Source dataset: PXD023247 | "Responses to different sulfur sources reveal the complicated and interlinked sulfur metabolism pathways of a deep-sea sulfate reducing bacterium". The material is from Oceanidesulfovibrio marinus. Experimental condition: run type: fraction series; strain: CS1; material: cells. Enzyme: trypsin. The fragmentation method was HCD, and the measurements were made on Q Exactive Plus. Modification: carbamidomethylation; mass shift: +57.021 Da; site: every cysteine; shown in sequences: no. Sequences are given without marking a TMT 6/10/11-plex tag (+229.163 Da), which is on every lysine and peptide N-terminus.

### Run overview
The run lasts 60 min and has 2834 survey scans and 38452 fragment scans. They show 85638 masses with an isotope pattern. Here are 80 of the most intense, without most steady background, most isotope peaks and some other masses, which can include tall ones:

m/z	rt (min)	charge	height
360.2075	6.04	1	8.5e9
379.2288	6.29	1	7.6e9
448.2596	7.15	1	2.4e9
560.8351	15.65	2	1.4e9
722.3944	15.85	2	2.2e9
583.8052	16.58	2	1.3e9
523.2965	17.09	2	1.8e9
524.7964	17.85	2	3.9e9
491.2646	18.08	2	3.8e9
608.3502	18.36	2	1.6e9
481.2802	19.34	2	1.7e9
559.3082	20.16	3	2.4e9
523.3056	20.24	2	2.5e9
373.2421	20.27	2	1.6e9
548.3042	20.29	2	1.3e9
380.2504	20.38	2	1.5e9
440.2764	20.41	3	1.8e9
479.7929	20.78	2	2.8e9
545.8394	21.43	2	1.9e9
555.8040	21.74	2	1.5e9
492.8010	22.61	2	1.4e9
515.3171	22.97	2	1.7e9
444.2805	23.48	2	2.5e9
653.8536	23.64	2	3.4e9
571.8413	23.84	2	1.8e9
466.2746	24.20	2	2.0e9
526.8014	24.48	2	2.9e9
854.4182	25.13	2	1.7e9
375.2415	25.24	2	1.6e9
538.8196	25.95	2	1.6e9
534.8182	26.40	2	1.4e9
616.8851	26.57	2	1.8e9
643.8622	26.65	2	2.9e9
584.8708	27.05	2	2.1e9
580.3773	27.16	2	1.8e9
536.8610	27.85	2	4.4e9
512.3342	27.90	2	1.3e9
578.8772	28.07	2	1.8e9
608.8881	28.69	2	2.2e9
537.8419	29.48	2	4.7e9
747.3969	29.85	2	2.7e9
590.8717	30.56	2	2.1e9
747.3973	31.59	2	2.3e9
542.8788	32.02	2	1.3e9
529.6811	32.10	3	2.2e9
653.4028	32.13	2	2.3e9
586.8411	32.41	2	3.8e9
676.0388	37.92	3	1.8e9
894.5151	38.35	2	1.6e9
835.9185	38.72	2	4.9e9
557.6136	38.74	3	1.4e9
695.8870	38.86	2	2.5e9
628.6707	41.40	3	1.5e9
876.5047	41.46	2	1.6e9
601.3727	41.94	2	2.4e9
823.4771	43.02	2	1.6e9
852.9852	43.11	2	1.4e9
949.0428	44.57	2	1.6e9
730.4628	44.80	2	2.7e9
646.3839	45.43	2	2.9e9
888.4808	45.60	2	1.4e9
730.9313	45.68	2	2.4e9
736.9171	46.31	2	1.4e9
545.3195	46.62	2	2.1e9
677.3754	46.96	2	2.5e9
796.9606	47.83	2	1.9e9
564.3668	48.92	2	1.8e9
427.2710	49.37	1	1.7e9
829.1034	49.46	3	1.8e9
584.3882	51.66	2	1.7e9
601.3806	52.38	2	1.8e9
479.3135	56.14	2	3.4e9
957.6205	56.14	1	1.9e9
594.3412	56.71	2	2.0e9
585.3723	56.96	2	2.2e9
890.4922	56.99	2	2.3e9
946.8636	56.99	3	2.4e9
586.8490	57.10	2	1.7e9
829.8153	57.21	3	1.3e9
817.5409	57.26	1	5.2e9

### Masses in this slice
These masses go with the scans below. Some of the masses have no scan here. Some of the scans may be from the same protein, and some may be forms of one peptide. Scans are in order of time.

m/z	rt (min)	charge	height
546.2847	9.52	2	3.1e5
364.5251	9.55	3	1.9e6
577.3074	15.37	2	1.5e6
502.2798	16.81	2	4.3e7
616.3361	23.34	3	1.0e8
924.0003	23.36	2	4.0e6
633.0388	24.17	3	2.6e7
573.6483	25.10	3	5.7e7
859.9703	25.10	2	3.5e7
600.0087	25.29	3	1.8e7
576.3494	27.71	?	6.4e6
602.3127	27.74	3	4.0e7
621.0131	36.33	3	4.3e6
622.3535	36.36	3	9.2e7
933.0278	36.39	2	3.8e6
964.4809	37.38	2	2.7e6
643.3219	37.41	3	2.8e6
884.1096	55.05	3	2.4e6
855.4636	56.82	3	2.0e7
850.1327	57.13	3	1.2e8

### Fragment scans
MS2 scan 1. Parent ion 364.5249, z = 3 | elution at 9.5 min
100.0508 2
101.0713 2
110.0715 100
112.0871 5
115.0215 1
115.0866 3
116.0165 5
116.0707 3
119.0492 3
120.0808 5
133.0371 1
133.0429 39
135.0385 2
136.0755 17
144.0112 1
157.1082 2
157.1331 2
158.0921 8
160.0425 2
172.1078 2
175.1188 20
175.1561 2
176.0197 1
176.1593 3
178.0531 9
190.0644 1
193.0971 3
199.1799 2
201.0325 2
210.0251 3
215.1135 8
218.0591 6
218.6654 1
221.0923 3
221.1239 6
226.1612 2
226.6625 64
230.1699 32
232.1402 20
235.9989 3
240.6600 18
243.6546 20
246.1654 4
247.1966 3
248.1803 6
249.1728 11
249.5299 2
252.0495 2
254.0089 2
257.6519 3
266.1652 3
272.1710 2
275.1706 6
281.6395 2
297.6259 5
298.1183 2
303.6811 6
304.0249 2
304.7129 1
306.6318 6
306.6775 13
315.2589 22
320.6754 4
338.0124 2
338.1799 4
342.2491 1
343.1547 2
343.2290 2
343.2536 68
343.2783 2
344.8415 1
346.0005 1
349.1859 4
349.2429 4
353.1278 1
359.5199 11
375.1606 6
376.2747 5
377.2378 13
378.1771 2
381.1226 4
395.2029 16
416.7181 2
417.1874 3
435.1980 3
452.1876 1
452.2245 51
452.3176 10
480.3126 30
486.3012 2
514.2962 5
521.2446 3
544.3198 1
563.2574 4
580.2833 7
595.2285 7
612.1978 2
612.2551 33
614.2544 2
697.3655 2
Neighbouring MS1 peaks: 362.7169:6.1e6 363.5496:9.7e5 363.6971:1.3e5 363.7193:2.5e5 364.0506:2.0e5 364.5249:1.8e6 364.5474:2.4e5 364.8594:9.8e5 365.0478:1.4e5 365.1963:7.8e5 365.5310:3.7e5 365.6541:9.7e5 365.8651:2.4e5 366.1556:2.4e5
Hits:
- LHCGYGR	very high
From: ABC transporter ATP-binding protein (E8L03_07740, A0ABX6NKS0)
Peaks accounted for: 175.12 is y1 | 232.14 is y2 | 395.20 is y3 | 452.22 is y4 | 612.26 is y5 | 306.63 is y5++ | 375.16 is y6++ | 343.25 is b1 | 480.31 is b2 | 240.66 is b2++ | 320.68 is b3++ | 697.37 is b4 | 349.19 is b4++ | 157.11 is y1-H2O | 158.09 is y1-NH3 | 215.11 is y2-NH3 | 378.18 is y3-NH3 | 435.20 is y4-NH3 | 595.23 is y5-NH3 | 298.12 is y5-NH3++ | 315.26 is a1 | 452.32 is a2 | 190.06 is internal-CG-CO | 193.10 is internal-GY-CO | 218.06 is internal-CG | 221.09 is internal-GY | 381.12 is internal-CGY | 110.07 is imm(H) | 112.09 is imm(R-NH3) | 133.04 is imm(C(cam)) | 136.08 is imm(Y) | 230.17 is cleaved tag

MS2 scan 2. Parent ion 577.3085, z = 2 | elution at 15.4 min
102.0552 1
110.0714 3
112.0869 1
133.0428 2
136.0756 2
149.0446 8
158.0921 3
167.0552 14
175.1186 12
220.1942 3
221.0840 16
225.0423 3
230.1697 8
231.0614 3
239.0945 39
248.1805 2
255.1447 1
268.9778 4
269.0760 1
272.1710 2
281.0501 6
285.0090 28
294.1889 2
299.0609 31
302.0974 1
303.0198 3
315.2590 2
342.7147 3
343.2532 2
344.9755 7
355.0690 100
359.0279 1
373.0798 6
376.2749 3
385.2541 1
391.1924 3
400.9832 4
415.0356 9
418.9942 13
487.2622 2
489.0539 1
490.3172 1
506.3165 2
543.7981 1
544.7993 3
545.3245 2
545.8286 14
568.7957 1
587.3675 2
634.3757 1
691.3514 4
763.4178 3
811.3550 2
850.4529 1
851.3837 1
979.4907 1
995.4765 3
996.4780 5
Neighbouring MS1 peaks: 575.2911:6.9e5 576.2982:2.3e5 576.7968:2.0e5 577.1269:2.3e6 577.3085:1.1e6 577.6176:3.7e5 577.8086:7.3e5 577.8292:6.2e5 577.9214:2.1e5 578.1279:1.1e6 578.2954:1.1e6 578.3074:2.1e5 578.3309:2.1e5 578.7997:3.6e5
Hits:
- LYQESER	moderate
From: Polysaccharide chain length determinant protein, PEP-CTERM locus subfamily (E8L03_01685, A0ABX6NAU2), if the peptide is right
Peaks accounted for: 175.12 is y1 | 391.19 is y3 | 811.36 is y6 | 343.25 is b1 | 506.32 is b2 | 634.38 is b3 | 763.42 is b4 | 850.45 is b5 | 979.49 is b6 | 158.09 is y1-NH3 | 315.26 is a1 | 568.80 is parent-NH3++ | 102.06 is imm(E) | 112.09 is imm(R-NH3) | 136.08 is imm(Y) | 230.17 is cleaved tag

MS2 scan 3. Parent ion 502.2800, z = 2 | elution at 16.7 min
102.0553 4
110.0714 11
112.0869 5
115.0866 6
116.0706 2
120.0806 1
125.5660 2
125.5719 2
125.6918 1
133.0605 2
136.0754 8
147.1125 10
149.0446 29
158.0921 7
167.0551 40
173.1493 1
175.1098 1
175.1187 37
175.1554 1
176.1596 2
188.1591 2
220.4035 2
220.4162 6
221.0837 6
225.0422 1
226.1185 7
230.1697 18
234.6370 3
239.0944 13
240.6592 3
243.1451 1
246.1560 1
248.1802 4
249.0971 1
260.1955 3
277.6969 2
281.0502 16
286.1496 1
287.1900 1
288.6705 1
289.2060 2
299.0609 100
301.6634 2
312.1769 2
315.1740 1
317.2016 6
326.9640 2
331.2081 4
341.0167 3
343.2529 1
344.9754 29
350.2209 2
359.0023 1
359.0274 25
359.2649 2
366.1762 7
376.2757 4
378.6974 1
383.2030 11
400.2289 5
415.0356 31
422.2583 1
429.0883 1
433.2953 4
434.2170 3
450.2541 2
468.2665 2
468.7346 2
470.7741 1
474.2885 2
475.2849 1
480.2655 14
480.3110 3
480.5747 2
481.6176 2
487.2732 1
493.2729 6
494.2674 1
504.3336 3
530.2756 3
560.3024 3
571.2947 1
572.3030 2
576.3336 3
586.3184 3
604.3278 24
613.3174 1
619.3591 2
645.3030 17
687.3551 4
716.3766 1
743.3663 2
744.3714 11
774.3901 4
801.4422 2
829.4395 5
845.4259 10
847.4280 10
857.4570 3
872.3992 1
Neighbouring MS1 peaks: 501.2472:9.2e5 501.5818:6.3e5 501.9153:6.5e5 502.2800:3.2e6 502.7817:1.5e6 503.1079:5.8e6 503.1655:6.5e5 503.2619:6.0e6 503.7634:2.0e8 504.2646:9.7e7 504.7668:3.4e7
Hits: no peptide assigned

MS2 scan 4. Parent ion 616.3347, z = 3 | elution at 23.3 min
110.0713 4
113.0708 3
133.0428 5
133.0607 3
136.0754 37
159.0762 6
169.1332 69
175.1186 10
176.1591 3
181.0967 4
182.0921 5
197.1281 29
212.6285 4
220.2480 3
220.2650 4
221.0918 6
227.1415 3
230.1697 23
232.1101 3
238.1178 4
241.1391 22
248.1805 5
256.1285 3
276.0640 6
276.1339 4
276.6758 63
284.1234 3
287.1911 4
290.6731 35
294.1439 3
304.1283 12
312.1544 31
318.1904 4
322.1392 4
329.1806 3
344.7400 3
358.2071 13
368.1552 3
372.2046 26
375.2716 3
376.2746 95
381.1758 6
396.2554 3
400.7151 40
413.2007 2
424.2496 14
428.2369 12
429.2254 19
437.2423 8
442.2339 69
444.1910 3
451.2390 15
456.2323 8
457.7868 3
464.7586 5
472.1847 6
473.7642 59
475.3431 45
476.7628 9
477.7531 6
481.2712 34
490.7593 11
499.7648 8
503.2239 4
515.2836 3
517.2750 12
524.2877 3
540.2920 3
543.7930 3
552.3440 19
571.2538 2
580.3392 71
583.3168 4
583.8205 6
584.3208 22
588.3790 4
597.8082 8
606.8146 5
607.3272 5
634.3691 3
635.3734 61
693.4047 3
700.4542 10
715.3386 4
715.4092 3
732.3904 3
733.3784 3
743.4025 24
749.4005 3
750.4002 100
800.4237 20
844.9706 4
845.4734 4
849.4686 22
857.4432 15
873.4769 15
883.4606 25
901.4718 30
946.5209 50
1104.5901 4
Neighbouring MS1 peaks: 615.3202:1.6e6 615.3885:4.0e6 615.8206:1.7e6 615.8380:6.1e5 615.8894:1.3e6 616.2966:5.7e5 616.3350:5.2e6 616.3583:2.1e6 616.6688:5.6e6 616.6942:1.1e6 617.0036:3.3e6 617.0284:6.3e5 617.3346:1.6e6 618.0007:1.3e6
Hits:
- GHGVYGTPVDCVK	very high
From: 5'-nucleotidase SurE (surE, A0ABX6NFR0)
Peaks accounted for: 376.27 is y1 | 475.34 is y2 | 635.37 is y3 | 318.19 is y3++ | 750.40 is y4 | 849.47 is y5 | 946.52 is y6 | 473.76 is y6++ | 524.29 is y7++ | 1104.59 is y8 | 287.19 is b1 | 424.25 is b2 | 212.63 is b2++ | 481.27 is b3 | 241.14 is b3++ | 580.34 is b4 | 290.67 is b4++ | 743.40 is b5 | 372.20 is b5++ | 800.42 is b6 | 400.72 is b6++ | 901.47 is b7 | 451.24 is b7++ | 499.76 is b8++ | 606.81 is b10++ | 732.39 is y4-H2O | 733.38 is y4-NH3 | 464.76 is y6-H2O++ | 515.28 is y7-H2O++ | 543.79 is y8-H2O++ | 883.46 is b7-H2O | 442.23 is b7-H2O++ | 490.76 is b8-H2O++ | 540.29 is b9-H2O++ | 597.81 is b10-H2O++ | 396.26 is a2 | 552.34 is a4 | 715.41 is a5 | 873.48 is a7 | 159.08 is internal-GT | 169.13 is internal-PV-CO | 197.13 is internal-PV | 221.09 is internal-YG | 238.12 is internal-GTP-H2O | 256.13 is internal-GTP | 276.06 is internal-DC | 304.13 is internal-YGT-H2O | 312.15 is internal-PVD | 322.14 is internal-YGT | 413.20 is internal-TPVD | 472.18 is internal-PVDC | 571.25 is internal-PVDCV | 110.07 is imm(H) | 133.04 is imm(C(cam)) | 136.08 is imm(Y) | 230.17 is cleaved tag

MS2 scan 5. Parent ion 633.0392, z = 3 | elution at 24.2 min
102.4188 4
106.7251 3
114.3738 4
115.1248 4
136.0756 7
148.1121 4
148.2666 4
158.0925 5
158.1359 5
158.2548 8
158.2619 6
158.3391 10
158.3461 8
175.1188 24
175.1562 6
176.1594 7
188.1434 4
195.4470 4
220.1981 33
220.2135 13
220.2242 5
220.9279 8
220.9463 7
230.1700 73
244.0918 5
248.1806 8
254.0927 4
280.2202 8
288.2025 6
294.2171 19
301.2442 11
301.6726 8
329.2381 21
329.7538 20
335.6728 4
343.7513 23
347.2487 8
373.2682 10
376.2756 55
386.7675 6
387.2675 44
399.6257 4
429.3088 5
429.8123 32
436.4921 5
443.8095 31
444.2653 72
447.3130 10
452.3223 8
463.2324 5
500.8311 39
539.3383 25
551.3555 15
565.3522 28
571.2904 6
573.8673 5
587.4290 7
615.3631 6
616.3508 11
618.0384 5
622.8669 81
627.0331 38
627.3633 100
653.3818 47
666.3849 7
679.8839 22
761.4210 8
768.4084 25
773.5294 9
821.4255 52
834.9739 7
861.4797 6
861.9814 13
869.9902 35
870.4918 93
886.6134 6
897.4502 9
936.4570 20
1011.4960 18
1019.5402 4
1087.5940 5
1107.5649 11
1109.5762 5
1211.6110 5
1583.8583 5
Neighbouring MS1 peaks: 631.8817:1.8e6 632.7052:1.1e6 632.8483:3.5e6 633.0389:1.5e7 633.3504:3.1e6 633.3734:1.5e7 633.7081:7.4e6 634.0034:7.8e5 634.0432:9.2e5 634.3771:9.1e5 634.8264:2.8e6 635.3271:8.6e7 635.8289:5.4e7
Hits:
- KVSINEDNYK	very high
From: Polysaccharide chain length determinant protein, PEP-CTERM locus subfamily (E8L03_01685, A0ABX6NAU2)
Peaks accounted for: 376.28 is y1 | 539.34 is y2 | 653.38 is y3 | 768.41 is y4 | 897.45 is y5 | 1011.50 is y6 | 1211.61 is y8 | 587.43 is b1 | 294.22 is b1++ | 343.75 is b2++ | 773.53 is b3 | 387.27 is b3++ | 886.61 is b4 | 443.81 is b4++ | 500.83 is b5++ | 565.35 is b6++ | 622.87 is b7++ | 679.88 is b8++ | 761.42 is b9++ | 627.03 is parent-H2O+++ | 627.36 is parent-NH3+++ | 244.09 is internal-NE | 136.08 is imm(Y) | 230.17 is cleaved tag

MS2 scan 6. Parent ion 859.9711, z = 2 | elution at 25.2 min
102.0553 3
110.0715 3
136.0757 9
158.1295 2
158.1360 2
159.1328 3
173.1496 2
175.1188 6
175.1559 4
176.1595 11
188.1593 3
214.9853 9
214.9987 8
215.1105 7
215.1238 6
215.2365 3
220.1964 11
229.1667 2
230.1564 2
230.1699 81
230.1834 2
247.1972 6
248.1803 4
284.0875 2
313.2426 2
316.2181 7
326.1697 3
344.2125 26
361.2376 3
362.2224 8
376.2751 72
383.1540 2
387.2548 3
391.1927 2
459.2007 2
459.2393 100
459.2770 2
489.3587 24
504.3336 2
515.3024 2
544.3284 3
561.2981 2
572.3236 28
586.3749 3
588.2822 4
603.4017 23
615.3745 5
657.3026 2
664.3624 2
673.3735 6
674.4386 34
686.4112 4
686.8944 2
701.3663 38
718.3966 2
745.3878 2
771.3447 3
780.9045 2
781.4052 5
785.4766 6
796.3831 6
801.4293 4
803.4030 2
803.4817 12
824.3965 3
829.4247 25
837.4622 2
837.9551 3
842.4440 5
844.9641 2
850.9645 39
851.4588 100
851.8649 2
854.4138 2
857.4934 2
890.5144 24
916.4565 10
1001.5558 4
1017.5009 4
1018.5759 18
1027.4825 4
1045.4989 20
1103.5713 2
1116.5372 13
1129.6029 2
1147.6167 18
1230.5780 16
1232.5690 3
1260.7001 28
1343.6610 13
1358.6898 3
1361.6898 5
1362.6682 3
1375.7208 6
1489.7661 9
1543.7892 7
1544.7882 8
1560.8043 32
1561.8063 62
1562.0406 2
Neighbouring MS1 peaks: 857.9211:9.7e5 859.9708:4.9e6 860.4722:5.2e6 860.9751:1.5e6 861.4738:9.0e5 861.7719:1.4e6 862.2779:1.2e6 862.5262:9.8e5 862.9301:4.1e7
Hits:
- NDLEQSEANLK	very high
From: Polysaccharide chain length determinant protein, PEP-CTERM locus subfamily (E8L03_01685, A0ABX6NAU2)
Peaks accounted for: 376.28 is y1 | 489.36 is y2 | 603.40 is y3 | 674.44 is y4 | 803.48 is y5 | 890.51 is y6 | 1018.58 is y7 | 1147.62 is y8 | 1260.70 is y9 | 1375.72 is y10 | 344.21 is b1 | 459.24 is b2 | 572.32 is b3 | 701.37 is b4 | 829.42 is b5 | 916.46 is b6 | 1045.50 is b7 | 1116.54 is b8 | 1230.58 is b9 | 1343.66 is b10 | 586.37 is y3-NH3 | 785.48 is y5-H2O | 1129.60 is y8-H2O | 1358.69 is y10-NH3 | 1027.48 is b7-H2O | 316.22 is a1 | 544.33 is a3 | 673.37 is a4 | 801.43 is a5 | 1017.50 is a7 | 850.96 is parent-H2O++ | 851.46 is parent-NH3++ | 102.06 is imm(E) | 230.17 is cleaved tag

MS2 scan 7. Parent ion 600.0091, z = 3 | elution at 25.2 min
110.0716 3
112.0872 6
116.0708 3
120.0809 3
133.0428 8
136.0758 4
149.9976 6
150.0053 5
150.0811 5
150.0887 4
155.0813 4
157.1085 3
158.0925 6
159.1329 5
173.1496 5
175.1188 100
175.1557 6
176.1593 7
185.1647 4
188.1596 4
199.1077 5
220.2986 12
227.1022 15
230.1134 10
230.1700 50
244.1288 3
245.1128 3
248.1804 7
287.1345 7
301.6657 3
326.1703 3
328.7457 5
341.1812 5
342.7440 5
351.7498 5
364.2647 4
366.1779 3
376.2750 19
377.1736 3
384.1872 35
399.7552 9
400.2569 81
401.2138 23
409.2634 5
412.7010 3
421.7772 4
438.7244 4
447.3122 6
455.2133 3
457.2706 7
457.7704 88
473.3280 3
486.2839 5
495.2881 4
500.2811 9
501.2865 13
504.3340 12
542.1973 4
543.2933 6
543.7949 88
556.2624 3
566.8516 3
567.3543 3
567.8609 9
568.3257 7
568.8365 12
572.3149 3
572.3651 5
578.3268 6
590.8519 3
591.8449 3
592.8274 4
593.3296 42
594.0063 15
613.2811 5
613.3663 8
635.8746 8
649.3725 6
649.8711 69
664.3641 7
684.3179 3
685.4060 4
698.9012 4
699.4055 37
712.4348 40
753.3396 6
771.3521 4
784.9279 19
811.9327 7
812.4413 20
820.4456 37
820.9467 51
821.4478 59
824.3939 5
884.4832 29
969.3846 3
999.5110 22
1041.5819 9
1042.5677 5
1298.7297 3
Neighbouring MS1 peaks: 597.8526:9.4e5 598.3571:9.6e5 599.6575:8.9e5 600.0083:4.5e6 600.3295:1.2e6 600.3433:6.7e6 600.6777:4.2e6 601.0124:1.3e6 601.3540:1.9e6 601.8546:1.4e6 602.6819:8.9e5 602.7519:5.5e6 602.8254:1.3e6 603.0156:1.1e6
Hits:
- PKDDGDVLVPER	very high
From: Shikimate dehydrogenase (NADP(+)) (aroE, A0ABX6NK50)
Peaks accounted for: 175.12 is y1 | 401.21 is y3 | 500.28 is y4 | 613.37 is y5 | 712.43 is y6 | 884.48 is y8 | 999.51 is y9 | 342.74 is b2++ | 400.26 is b3++ | 457.77 is b4++ | 486.28 is b5++ | 543.79 is b6++ | 593.33 is b7++ | 1298.73 is b8 | 649.87 is b8++ | 699.41 is b9++ | 157.11 is y1-H2O | 158.09 is y1-NH3 | 287.13 is y2-NH3 | 384.19 is y3-NH3 | 594.01 is parent-H2O+++ | 199.11 is internal-PE-CO | 227.10 is internal-PE | 326.17 is internal-VPE | 112.09 is imm(R-NH3) | 230.17 is cleaved tag

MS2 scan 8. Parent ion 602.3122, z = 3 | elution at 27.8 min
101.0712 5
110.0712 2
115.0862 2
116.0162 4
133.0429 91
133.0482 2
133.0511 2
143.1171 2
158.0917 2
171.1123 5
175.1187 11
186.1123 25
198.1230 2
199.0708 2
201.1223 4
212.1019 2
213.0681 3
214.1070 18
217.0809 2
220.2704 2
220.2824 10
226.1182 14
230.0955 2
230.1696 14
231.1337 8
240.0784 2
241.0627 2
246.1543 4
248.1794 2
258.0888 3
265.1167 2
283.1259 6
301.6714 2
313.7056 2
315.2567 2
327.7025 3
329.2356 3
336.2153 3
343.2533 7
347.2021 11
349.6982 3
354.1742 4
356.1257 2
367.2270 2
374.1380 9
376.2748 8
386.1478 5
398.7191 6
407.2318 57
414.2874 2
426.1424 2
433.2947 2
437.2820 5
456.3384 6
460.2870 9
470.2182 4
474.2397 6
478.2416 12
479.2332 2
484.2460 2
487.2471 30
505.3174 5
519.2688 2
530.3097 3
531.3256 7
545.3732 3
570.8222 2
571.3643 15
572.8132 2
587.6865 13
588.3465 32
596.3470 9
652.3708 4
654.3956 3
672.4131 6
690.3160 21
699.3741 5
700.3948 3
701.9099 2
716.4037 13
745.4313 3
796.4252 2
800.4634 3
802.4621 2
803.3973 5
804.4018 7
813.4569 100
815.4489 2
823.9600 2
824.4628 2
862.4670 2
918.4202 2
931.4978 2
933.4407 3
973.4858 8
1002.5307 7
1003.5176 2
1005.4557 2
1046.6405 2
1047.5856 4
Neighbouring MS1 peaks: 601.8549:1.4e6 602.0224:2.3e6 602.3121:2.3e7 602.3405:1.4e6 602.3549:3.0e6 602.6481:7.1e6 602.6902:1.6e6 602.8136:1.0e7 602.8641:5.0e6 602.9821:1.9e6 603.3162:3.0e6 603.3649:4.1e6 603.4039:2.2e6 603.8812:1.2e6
Hits:
- LLDTQSDISENQGR	high
From: Polysaccharide chain length determinant protein, PEP-CTERM locus subfamily (E8L03_01685, A0ABX6NAU2)
Peaks accounted for: 175.12 is y1 | 474.24 is y4 | 690.32 is y6 | 803.40 is y7 | 918.42 is y8 | 1005.46 is y9 | 343.25 is b1 | 456.34 is b2 | 571.36 is b3 | 672.41 is b4 | 800.46 is b5 | 1002.53 is b7 | 158.09 is y1-NH3 | 654.40 is b4-H2O | 315.26 is a1 | 101.07 is imm(Q) | 230.17 is cleaved tag

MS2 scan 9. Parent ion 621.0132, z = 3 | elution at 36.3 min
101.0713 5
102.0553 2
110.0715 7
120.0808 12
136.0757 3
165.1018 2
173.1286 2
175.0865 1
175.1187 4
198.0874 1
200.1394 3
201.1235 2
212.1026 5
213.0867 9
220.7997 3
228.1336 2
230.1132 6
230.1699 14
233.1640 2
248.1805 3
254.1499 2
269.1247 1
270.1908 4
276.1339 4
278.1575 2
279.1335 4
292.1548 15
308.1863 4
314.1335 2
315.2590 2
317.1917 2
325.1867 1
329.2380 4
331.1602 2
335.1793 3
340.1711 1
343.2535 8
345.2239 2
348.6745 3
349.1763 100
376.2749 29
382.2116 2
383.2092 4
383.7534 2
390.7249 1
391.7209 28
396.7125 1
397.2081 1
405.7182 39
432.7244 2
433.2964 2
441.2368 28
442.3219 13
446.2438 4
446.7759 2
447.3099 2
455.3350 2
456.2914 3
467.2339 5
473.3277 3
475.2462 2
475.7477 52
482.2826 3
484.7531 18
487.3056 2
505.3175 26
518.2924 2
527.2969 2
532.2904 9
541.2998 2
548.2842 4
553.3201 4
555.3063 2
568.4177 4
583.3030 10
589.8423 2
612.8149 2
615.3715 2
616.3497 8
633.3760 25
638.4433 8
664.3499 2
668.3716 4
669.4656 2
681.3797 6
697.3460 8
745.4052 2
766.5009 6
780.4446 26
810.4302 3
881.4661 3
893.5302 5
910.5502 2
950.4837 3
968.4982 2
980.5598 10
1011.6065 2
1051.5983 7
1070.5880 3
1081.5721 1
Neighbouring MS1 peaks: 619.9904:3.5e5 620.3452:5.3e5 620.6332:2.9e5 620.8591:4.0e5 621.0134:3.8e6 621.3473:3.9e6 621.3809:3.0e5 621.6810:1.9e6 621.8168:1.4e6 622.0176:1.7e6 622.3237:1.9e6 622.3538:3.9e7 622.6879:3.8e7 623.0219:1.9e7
Hits:
- SEHNIASLFQEK	very high
From: Polysaccharide chain length determinant protein, PEP-CTERM locus subfamily (E8L03_01685, A0ABX6NAU2)
Peaks accounted for: 376.27 is y1 | 505.32 is y2 | 633.38 is y3 | 317.19 is y3++ | 780.44 is y4 | 390.72 is y4++ | 893.53 is y5 | 980.56 is y6 | 1051.60 is y7 | 446.24 is b2 | 583.30 is b3 | 292.15 is b3++ | 697.35 is b4 | 349.18 is b4++ | 810.43 is b5 | 405.72 is b5++ | 881.47 is b6 | 441.24 is b6++ | 968.50 is b7 | 484.75 is b7++ | 1081.57 is b8 | 541.30 is b8++ | 487.31 is y2-H2O | 615.37 is y3-H2O | 616.35 is y3-NH3 | 308.19 is y3-H2O++ | 382.21 is y4-NH3++ | 340.17 is b4-H2O++ | 396.71 is b5-H2O++ | 397.21 is b5-NH3++ | 432.72 is b6-NH3++ | 950.48 is b7-H2O | 475.75 is b7-H2O++ | 532.29 is b8-H2O++ | 555.31 is a3 | 173.13 is internal-SL-CO | 200.14 is internal-NI-CO | 201.12 is internal-SL | 228.13 is internal-NI | 276.13 is internal-FQ | 101.07 is imm(Q) | 102.06 is imm(E) | 110.07 is imm(H) | 120.08 is imm(F) | 230.17 is cleaved tag

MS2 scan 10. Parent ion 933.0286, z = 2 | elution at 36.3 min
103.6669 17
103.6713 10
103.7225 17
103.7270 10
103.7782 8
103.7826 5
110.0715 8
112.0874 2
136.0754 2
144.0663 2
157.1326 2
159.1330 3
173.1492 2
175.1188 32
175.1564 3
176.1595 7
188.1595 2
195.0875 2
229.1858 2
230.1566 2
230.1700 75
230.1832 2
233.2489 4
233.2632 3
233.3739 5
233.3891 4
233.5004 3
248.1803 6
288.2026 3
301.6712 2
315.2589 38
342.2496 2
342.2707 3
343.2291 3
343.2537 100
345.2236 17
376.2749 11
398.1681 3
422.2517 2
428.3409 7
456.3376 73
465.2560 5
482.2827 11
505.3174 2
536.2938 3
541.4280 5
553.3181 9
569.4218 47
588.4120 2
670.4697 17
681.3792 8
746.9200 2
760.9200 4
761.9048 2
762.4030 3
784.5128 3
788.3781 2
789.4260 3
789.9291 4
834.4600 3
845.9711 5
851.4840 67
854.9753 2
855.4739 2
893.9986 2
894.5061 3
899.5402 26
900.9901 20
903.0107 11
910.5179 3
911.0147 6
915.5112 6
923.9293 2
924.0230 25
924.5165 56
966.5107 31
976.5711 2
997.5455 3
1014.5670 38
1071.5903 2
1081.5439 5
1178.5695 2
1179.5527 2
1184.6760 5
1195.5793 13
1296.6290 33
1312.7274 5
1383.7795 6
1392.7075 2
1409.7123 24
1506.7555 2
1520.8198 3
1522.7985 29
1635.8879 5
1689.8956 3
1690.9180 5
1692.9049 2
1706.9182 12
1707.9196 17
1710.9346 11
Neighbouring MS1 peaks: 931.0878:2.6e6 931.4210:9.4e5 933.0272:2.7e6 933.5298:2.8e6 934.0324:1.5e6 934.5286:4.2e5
Hits:
- ILLTNDDGIQAHGLR	very high
From: 5'-nucleotidase SurE (surE, A0ABX6NFR0)
Peaks accounted for: 175.12 is y1 | 288.20 is y2 | 345.22 is y3 | 482.28 is y4 | 553.32 is y5 | 681.38 is y6 | 851.48 is y8 | 966.51 is y9 | 1081.54 is y10 | 1195.58 is y11 | 1296.63 is y12 | 1409.71 is y13 | 1522.80 is y14 | 761.90 is y14++ | 343.25 is b1 | 456.34 is b2 | 569.42 is b3 | 670.47 is b4 | 784.51 is b5 | 899.54 is b6 | 1014.57 is b7 | 1071.59 is b8 | 1184.68 is b9 | 1312.73 is b10 | 1383.78 is b11 | 1520.82 is b12 | 760.92 is b12++ | 789.43 is b13++ | 1690.92 is b14 | 845.97 is b14++ | 465.26 is y4-NH3 | 536.29 is y5-NH3 | 834.46 is y8-NH3 | 997.55 is b7-NH3 | 315.26 is a1 | 428.34 is a2 | 541.43 is a3 | 924.02 is parent-H2O++ | 924.52 is parent-NH3++ | 195.09 is internal-HG | 110.07 is imm(H) | 112.09 is imm(R-NH3) | 230.17 is cleaved tag | 762.40 is y14++ isotope | 789.93 is b13++ isotope

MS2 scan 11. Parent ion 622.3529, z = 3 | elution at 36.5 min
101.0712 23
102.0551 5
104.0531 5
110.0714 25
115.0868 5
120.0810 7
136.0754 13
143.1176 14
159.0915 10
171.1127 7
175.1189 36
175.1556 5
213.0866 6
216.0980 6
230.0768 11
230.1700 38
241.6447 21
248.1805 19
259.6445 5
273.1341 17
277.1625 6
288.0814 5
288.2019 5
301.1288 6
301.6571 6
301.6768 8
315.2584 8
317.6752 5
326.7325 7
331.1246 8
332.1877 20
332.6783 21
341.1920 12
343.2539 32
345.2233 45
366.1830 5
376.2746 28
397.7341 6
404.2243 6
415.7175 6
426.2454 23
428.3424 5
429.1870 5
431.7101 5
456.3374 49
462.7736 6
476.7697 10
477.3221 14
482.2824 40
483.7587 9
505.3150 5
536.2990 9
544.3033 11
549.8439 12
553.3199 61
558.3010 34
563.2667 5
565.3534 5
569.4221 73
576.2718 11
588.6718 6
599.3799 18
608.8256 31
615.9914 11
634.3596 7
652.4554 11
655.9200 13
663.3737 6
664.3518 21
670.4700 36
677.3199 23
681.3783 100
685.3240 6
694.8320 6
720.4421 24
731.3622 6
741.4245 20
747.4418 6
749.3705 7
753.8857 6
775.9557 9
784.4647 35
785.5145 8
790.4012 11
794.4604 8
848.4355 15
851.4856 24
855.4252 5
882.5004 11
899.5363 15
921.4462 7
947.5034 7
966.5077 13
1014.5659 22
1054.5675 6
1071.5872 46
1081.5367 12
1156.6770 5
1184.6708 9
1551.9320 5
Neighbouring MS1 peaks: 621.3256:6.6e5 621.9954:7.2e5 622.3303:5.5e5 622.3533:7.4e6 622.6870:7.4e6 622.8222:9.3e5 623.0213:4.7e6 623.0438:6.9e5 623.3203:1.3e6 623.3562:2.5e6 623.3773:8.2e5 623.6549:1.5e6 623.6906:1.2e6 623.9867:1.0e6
Same neutral mass as scan 10, in a different charge state and at about the same time. Recurring here: that scan's y2, y3, y4, y5, y6, y8, y9 and y10.
Hits:
- ILLTNDDGIQAHGLR	very high
From: 5'-nucleotidase SurE (surE, A0ABX6NFR0)
Peaks accounted for: 175.12 is y1 | 288.20 is y2 | 345.22 is y3 | 482.28 is y4 | 241.64 is y4++ | 553.32 is y5 | 277.16 is y5++ | 681.38 is y6 | 341.19 is y6++ | 794.46 is y7 | 397.73 is y7++ | 851.49 is y8 | 426.25 is y8++ | 966.51 is y9 | 483.76 is y9++ | 1081.54 is y10 | 343.25 is b1 | 456.34 is b2 | 569.42 is b3 | 670.47 is b4 | 899.54 is b6 | 1014.57 is b7 | 1071.59 is b8 | 1184.67 is b9 | 664.35 is y6-NH3 | 332.68 is y6-NH3++ | 652.46 is b4-H2O | 1054.57 is b8-NH3 | 315.26 is a1 | 428.34 is a2 | 1156.68 is a9 | 143.12 is internal-GI-CO | 171.11 is internal-GI | 216.10 is internal-TN | 230.08 is internal-ND | 288.08 is internal-DDG | 331.12 is internal-TND | 101.07 is imm(Q) | 110.07 is imm(H) | 230.17 is cleaved tag

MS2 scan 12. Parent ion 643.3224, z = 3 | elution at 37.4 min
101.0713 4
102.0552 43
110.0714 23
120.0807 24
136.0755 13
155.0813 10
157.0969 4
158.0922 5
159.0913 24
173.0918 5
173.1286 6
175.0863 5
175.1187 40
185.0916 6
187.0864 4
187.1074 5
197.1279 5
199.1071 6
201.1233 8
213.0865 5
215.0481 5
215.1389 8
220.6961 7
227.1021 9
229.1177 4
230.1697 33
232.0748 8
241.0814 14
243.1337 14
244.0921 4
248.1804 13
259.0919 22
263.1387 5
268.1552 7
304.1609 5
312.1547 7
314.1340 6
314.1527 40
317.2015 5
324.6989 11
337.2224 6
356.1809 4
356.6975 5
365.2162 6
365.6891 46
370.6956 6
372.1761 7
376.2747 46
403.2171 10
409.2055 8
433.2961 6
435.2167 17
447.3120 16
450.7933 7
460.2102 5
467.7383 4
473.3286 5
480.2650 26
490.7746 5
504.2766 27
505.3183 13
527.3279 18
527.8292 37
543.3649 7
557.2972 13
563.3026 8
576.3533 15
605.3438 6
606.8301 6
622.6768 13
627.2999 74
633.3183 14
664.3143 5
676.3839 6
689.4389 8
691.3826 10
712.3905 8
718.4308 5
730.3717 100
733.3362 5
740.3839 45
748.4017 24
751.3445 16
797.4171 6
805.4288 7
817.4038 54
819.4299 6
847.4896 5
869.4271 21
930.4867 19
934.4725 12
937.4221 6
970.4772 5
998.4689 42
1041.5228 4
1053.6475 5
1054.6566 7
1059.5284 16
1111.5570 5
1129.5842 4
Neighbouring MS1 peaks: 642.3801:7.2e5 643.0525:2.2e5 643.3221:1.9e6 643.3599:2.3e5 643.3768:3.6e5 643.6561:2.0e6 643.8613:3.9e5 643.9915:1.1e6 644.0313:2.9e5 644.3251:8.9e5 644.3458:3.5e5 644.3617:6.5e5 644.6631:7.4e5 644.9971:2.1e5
Hits:
- SYM(ox)IEELSPESIER	very high
From: Uncharacterized protein (DQK91_06645, A0A6P1ZIA7)
Peaks accounted for: 175.12 is y1 | 304.16 is y2 | 504.28 is y4 | 633.32 is y5 | 730.37 is y6 | 365.69 is y6++ | 817.40 is y7 | 409.21 is y7++ | 930.49 is y8 | 1059.53 is y9 | 317.20 is b1 | 480.27 is b2 | 627.30 is b3 | 740.38 is b4 | 869.43 is b5 | 998.47 is b6 | 1111.56 is b7 | 158.09 is y1-NH3 | 1041.52 is y9-H2O | 563.30 is b3-CH4SO | 676.38 is b4-CH4SO | 805.43 is b5-CH4SO | 934.47 is b6-CH4SO | 712.39 is a4 | 970.48 is a6 | 157.10 is internal-SP-CO | 173.13 is internal-LS-CO | 185.09 is internal-SP | 199.11 is internal-PE-CO | 201.12 is internal-LS | 215.14 is internal-IE-CO | 227.10 is internal-PE | 241.08 is internal-EE-H2O | 243.13 is internal-IE | 259.09 is internal-EE | 314.13 is internal-SPE | 372.18 is internal-IEE | 102.06 is imm(E) | 136.08 is imm(Y) | 230.17 is cleaved tag

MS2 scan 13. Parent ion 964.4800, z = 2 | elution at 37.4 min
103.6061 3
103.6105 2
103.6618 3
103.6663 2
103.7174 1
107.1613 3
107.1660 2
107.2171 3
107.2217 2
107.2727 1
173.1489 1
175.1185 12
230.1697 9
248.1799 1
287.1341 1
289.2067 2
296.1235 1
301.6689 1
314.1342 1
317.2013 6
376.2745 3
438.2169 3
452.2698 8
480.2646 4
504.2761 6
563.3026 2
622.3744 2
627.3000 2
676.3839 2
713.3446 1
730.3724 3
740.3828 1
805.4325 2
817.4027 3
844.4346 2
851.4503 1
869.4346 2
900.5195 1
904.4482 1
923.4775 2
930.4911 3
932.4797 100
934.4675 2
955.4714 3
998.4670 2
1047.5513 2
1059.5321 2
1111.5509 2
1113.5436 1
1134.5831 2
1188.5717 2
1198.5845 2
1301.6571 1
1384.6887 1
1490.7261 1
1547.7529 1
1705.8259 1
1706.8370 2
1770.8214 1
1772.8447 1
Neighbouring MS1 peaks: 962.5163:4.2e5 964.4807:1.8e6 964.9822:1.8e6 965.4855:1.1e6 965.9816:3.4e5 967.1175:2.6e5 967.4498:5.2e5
Same neutral mass as scan 12, in a different charge state and at about the same time. Shared peaks include that scan's b6, b7, y1, y4, y6, y7, y8 and y9.
Hits:
- SYM(ox)IEELSPESIER	very high
From: Uncharacterized protein (DQK91_06645, A0A6P1ZIA7)
Peaks accounted for: 175.12 is y1 | 504.28 is y4 | 730.37 is y6 | 817.40 is y7 | 930.49 is y8 | 1059.53 is y9 | 1188.57 is y10 | 1301.66 is y11 | 317.20 is b1 | 480.26 is b2 | 627.30 is b3 | 740.38 is b4 | 998.47 is b6 | 1111.55 is b7 | 1198.58 is b8 | 287.13 is y2-NH3 | 713.34 is y6-NH3 | 1384.69 is y12-CH4SO | 1547.75 is y13-CH4SO | 563.30 is b3-CH4SO | 676.38 is b4-CH4SO | 805.43 is b5-CH4SO | 934.47 is b6-CH4SO | 1047.55 is b7-CH4SO | 1134.58 is b8-CH4SO | 289.21 is a1 | 452.27 is a2 | 932.48 is parent-CH4SO++ | 955.47 is parent-H2O++ | 296.12 is internal-SPE-H2O | 314.13 is internal-SPE | 230.17 is cleaved tag

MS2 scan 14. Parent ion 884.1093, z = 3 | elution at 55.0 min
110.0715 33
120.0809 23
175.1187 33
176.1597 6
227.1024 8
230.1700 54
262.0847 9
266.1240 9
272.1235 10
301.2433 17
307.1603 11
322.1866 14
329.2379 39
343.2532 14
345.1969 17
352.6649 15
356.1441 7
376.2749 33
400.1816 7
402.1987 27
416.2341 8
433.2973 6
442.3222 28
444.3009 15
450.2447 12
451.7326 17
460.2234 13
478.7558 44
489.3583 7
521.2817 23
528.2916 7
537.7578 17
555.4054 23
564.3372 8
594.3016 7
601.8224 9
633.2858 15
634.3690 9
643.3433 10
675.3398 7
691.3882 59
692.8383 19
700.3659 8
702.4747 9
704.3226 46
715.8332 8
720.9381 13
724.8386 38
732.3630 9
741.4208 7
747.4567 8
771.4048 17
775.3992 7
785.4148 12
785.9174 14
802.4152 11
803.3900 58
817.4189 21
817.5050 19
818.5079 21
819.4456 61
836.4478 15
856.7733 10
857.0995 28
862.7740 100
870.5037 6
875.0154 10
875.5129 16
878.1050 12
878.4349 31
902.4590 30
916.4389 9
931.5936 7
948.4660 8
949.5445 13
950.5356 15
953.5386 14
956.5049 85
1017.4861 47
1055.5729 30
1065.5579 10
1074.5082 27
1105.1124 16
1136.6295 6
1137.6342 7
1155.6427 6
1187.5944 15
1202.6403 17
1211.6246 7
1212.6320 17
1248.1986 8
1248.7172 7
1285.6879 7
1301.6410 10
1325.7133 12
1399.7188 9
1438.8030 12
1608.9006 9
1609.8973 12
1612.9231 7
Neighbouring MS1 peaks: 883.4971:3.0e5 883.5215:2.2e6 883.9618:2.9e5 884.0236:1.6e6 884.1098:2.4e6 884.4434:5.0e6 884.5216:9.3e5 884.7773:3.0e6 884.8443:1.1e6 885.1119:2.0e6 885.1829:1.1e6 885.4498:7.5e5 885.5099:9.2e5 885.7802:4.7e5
Hits:
- DAGCAVVDGLNM(ox)FVHQGLAQFR	very high
From: Shikimate dehydrogenase (NADP(+)) (aroE, A0ABX6NK50)
Peaks accounted for: 175.12 is y1 | 322.19 is y2 | 450.24 is y3 | 521.28 is y4 | 634.37 is y5 | 691.39 is y6 | 819.45 is y7 | 956.50 is y8 | 478.76 is y8++ | 1055.57 is y9 | 528.29 is y9++ | 1202.64 is y10 | 601.82 is y10++ | 675.34 is y11++ | 732.36 is y12++ | 817.42 is y14++ | 345.20 is b1 | 416.23 is b2 | 633.29 is b4 | 704.32 is b5 | 803.39 is b6 | 902.46 is b7 | 1017.49 is b8 | 1074.51 is b9 | 1187.59 is b10 | 1301.64 is b11 | 916.44 is b15++ | 802.42 is y7-NH3 | 643.34 is y11-CH4SO++ | 1399.72 is y12-CH4SO | 700.37 is y12-CH4SO++ | 785.41 is y14-CH4SO++ | 775.40 is a6 | 862.77 is parent-CH4SO+++ | 878.11 is parent-H2O+++ | 878.43 is parent-NH3+++ | 262.08 is internal-NM(ox) | 266.12 is internal-HQ | 272.12 is internal-VDG | 400.18 is internal-DGLN | 110.07 is imm(H) | 120.08 is imm(F) | 230.17 is cleaved tag | 785.92 is y14-CH4SO++ isotope

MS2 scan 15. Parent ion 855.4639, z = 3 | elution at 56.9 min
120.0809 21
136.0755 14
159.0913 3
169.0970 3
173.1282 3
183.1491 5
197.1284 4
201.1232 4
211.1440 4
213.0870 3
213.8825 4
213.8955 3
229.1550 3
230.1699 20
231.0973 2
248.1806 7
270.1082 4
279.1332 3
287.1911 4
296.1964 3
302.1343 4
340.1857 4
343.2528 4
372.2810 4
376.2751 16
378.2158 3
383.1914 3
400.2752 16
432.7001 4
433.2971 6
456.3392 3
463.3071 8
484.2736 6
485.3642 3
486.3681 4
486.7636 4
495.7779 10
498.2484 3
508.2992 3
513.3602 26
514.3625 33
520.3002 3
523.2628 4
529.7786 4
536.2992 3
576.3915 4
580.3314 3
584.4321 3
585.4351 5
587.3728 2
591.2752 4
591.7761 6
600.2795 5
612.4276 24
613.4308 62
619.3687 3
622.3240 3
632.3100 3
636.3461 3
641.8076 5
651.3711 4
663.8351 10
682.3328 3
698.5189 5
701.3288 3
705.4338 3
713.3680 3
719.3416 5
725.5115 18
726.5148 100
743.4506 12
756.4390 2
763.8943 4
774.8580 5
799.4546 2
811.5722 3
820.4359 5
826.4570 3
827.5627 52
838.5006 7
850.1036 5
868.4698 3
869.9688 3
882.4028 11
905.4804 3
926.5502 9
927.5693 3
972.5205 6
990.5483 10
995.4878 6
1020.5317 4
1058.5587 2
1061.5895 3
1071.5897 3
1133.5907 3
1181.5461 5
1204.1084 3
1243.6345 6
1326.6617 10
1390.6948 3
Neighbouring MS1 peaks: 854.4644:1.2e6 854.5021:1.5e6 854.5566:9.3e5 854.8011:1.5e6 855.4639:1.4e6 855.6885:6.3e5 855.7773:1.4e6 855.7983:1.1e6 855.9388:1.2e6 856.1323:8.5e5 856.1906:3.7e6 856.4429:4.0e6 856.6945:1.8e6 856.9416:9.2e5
Hits:
- LLGENTDVDGFLAPLEAM(ox)GK	very high
From: Shikimate dehydrogenase (NADP(+)) (aroE, A0ABX6NK50)
Peaks accounted for: 376.28 is y1 | 433.30 is y2 | 580.33 is y3 | 651.37 is y4 | 990.55 is y7 | 495.78 is y7++ | 1061.59 is y8 | 343.25 is b1 | 456.34 is b2 | 513.36 is b3 | 756.44 is b5 | 972.52 is b7 | 1071.59 is b8 | 1243.63 is b10 | 1390.69 is b11 | 587.37 is y4-CH4SO | 926.55 is y7-CH4SO | 485.36 is a3 | 120.08 is imm(F) | 230.17 is cleaved tag

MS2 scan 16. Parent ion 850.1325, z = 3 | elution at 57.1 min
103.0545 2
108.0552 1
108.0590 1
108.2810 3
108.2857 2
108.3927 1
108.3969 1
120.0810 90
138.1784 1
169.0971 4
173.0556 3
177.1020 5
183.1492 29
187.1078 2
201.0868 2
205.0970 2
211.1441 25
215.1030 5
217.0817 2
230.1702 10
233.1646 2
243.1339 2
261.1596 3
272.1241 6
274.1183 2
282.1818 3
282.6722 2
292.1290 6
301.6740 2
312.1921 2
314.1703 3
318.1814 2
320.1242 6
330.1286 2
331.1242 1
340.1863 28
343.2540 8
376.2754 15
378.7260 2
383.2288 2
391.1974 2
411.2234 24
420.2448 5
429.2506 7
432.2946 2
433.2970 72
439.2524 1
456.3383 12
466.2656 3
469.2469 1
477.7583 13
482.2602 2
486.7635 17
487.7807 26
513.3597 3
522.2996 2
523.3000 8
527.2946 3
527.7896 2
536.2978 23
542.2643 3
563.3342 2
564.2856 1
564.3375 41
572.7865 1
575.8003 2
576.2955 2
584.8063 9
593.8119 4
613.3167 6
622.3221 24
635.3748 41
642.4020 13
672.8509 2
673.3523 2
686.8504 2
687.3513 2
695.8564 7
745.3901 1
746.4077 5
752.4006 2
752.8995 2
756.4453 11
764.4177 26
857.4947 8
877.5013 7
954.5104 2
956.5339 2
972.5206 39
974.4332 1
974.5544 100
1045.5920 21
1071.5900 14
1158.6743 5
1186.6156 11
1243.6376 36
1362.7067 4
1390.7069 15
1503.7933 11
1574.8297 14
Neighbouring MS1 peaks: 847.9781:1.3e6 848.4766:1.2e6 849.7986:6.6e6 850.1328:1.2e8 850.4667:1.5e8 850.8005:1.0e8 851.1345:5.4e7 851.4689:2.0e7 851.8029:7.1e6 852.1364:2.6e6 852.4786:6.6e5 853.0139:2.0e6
Against scan 15, the neutral mass is about 15.99 Da lighter. The peaks in common include scan 15's b3, b5, b7, b8, b10, b11, y1 and y2. Shifted by that mass, divided by the ion's charge: that scan's y3 to 564.34, y4 to 635.37, y7 to 974.55, y7++ to 487.78, y8 to 1045.59.
Hits:
- LLGENTDVDGFLAPLEAMGK	very high
From: Shikimate dehydrogenase (NADP(+)) (aroE, A0ABX6NK50)
Peaks accounted for: 376.28 is y1 | 433.30 is y2 | 564.34 is y3 | 282.67 is y3++ | 635.37 is y4 | 764.42 is y5 | 877.50 is y6 | 439.25 is y6++ | 974.55 is y7 | 487.78 is y7++ | 1045.59 is y8 | 523.30 is y8++ | 1158.67 is y9 | 343.25 is b1 | 456.34 is b2 | 513.36 is b3 | 642.40 is b4 | 756.45 is b5 | 857.49 is b6 | 972.52 is b7 | 1071.59 is b8 | 1186.62 is b9 | 1243.64 is b10 | 1390.71 is b11 | 1503.79 is b12 | 1574.83 is b13 | 746.41 is y5-H2O | 954.51 is b7-H2O | 1362.71 is a11 | 169.10 is internal-AP | 173.06 is internal-DG | 177.10 is internal-GF-CO | 183.15 is internal-PL-CO | 187.11 is internal-DV-CO | 201.09 is internal-EA | 205.10 is internal-GF | 211.14 is internal-PL | 215.10 is internal-DV | 217.08 is internal-TD | 233.16 is internal-FL-CO | 243.13 is internal-LE | 261.16 is internal-FL | 272.12 is internal-VDG | 282.18 is internal-LAP | 314.17 is internal-LEA | 318.18 is internal-GFL | 320.12 is internal-DGF | 330.13 is internal-DVD | 331.12 is internal-NTD | 340.19 is internal-PLE | 411.22 is internal-APLE | 429.25 is internal-FLAP | 542.26 is internal-PLEAM | 120.08 is imm(F) | 230.17 is cleaved tag

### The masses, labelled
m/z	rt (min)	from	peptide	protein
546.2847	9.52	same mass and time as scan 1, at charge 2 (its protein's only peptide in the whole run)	LHCGYGR	ABC transporter ATP-binding protein (A0ABX6NKS0) (rests on one peptide)
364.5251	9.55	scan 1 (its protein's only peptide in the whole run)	LHCGYGR	ABC transporter ATP-binding protein (A0ABX6NKS0) (rests on one peptide)
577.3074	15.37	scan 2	LYQESER (uncertain)	Polysaccharide chain length determinant protein, PEP-CTERM locus subfamily (A0ABX6NAU2), if the peptide is right
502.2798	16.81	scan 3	unknown	-
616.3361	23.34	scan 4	GHGVYGTPVDCVK	surE
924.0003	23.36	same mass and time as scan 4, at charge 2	GHGVYGTPVDCVK	surE
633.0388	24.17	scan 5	KVSINEDNYK	Polysaccharide chain length determinant protein, PEP-CTERM locus subfamily (A0ABX6NAU2)
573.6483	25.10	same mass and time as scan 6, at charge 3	NDLEQSEANLK	Polysaccharide chain length determinant protein, PEP-CTERM locus subfamily (A0ABX6NAU2)
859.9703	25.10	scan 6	NDLEQSEANLK	Polysaccharide chain length determinant protein, PEP-CTERM locus subfamily (A0ABX6NAU2)
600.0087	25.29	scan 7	PKDDGDVLVPER	aroE
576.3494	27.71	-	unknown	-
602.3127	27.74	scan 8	LLDTQSDISENQGR	Polysaccharide chain length determinant protein, PEP-CTERM locus subfamily (A0ABX6NAU2)
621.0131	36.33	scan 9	SEHNIASLFQEK	Polysaccharide chain length determinant protein, PEP-CTERM locus subfamily (A0ABX6NAU2)
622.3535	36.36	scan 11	ILLTNDDGIQAHGLR	surE
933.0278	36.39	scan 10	ILLTNDDGIQAHGLR	surE
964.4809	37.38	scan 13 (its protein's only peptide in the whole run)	SYM(ox)IEELSPESIER	Uncharacterized protein (A0A6P1ZIA7) (rests on one peptide)
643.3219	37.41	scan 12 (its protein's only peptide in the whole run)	SYM(ox)IEELSPESIER	Uncharacterized protein (A0A6P1ZIA7) (rests on one peptide)
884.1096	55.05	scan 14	DAGCAVVDGLNM(ox)FVHQGLAQFR	aroE
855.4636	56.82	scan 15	LLGENTDVDGFLAPLEAM(ox)GK	aroE
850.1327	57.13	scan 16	LLGENTDVDGFLAPLEAMGK	aroE

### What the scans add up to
- Scans 4, 10 and 11: 2 peptides of 5'-nucleotidase SurE (surE, A0ABX6NFR0). These scans cover residues 3-17 and 64-76 of its 251 residues.
- Scans 5, 6, 8 and 9: 4 peptides of Polysaccharide chain length determinant protein, PEP-CTERM locus subfamily (E8L03_01685, A0ABX6NAU2). These scans cover residues 206-216, 220-231, 245-258 and 379-388 of its 494 residues. Scan 2 may belong here too.
- Scans 7, 14, 15 and 16: 3 peptides of Shikimate dehydrogenase (NADP(+)) (aroE, A0ABX6NK50). These scans cover residues 2-13, 106-125 and 236-257 of its 279 residues.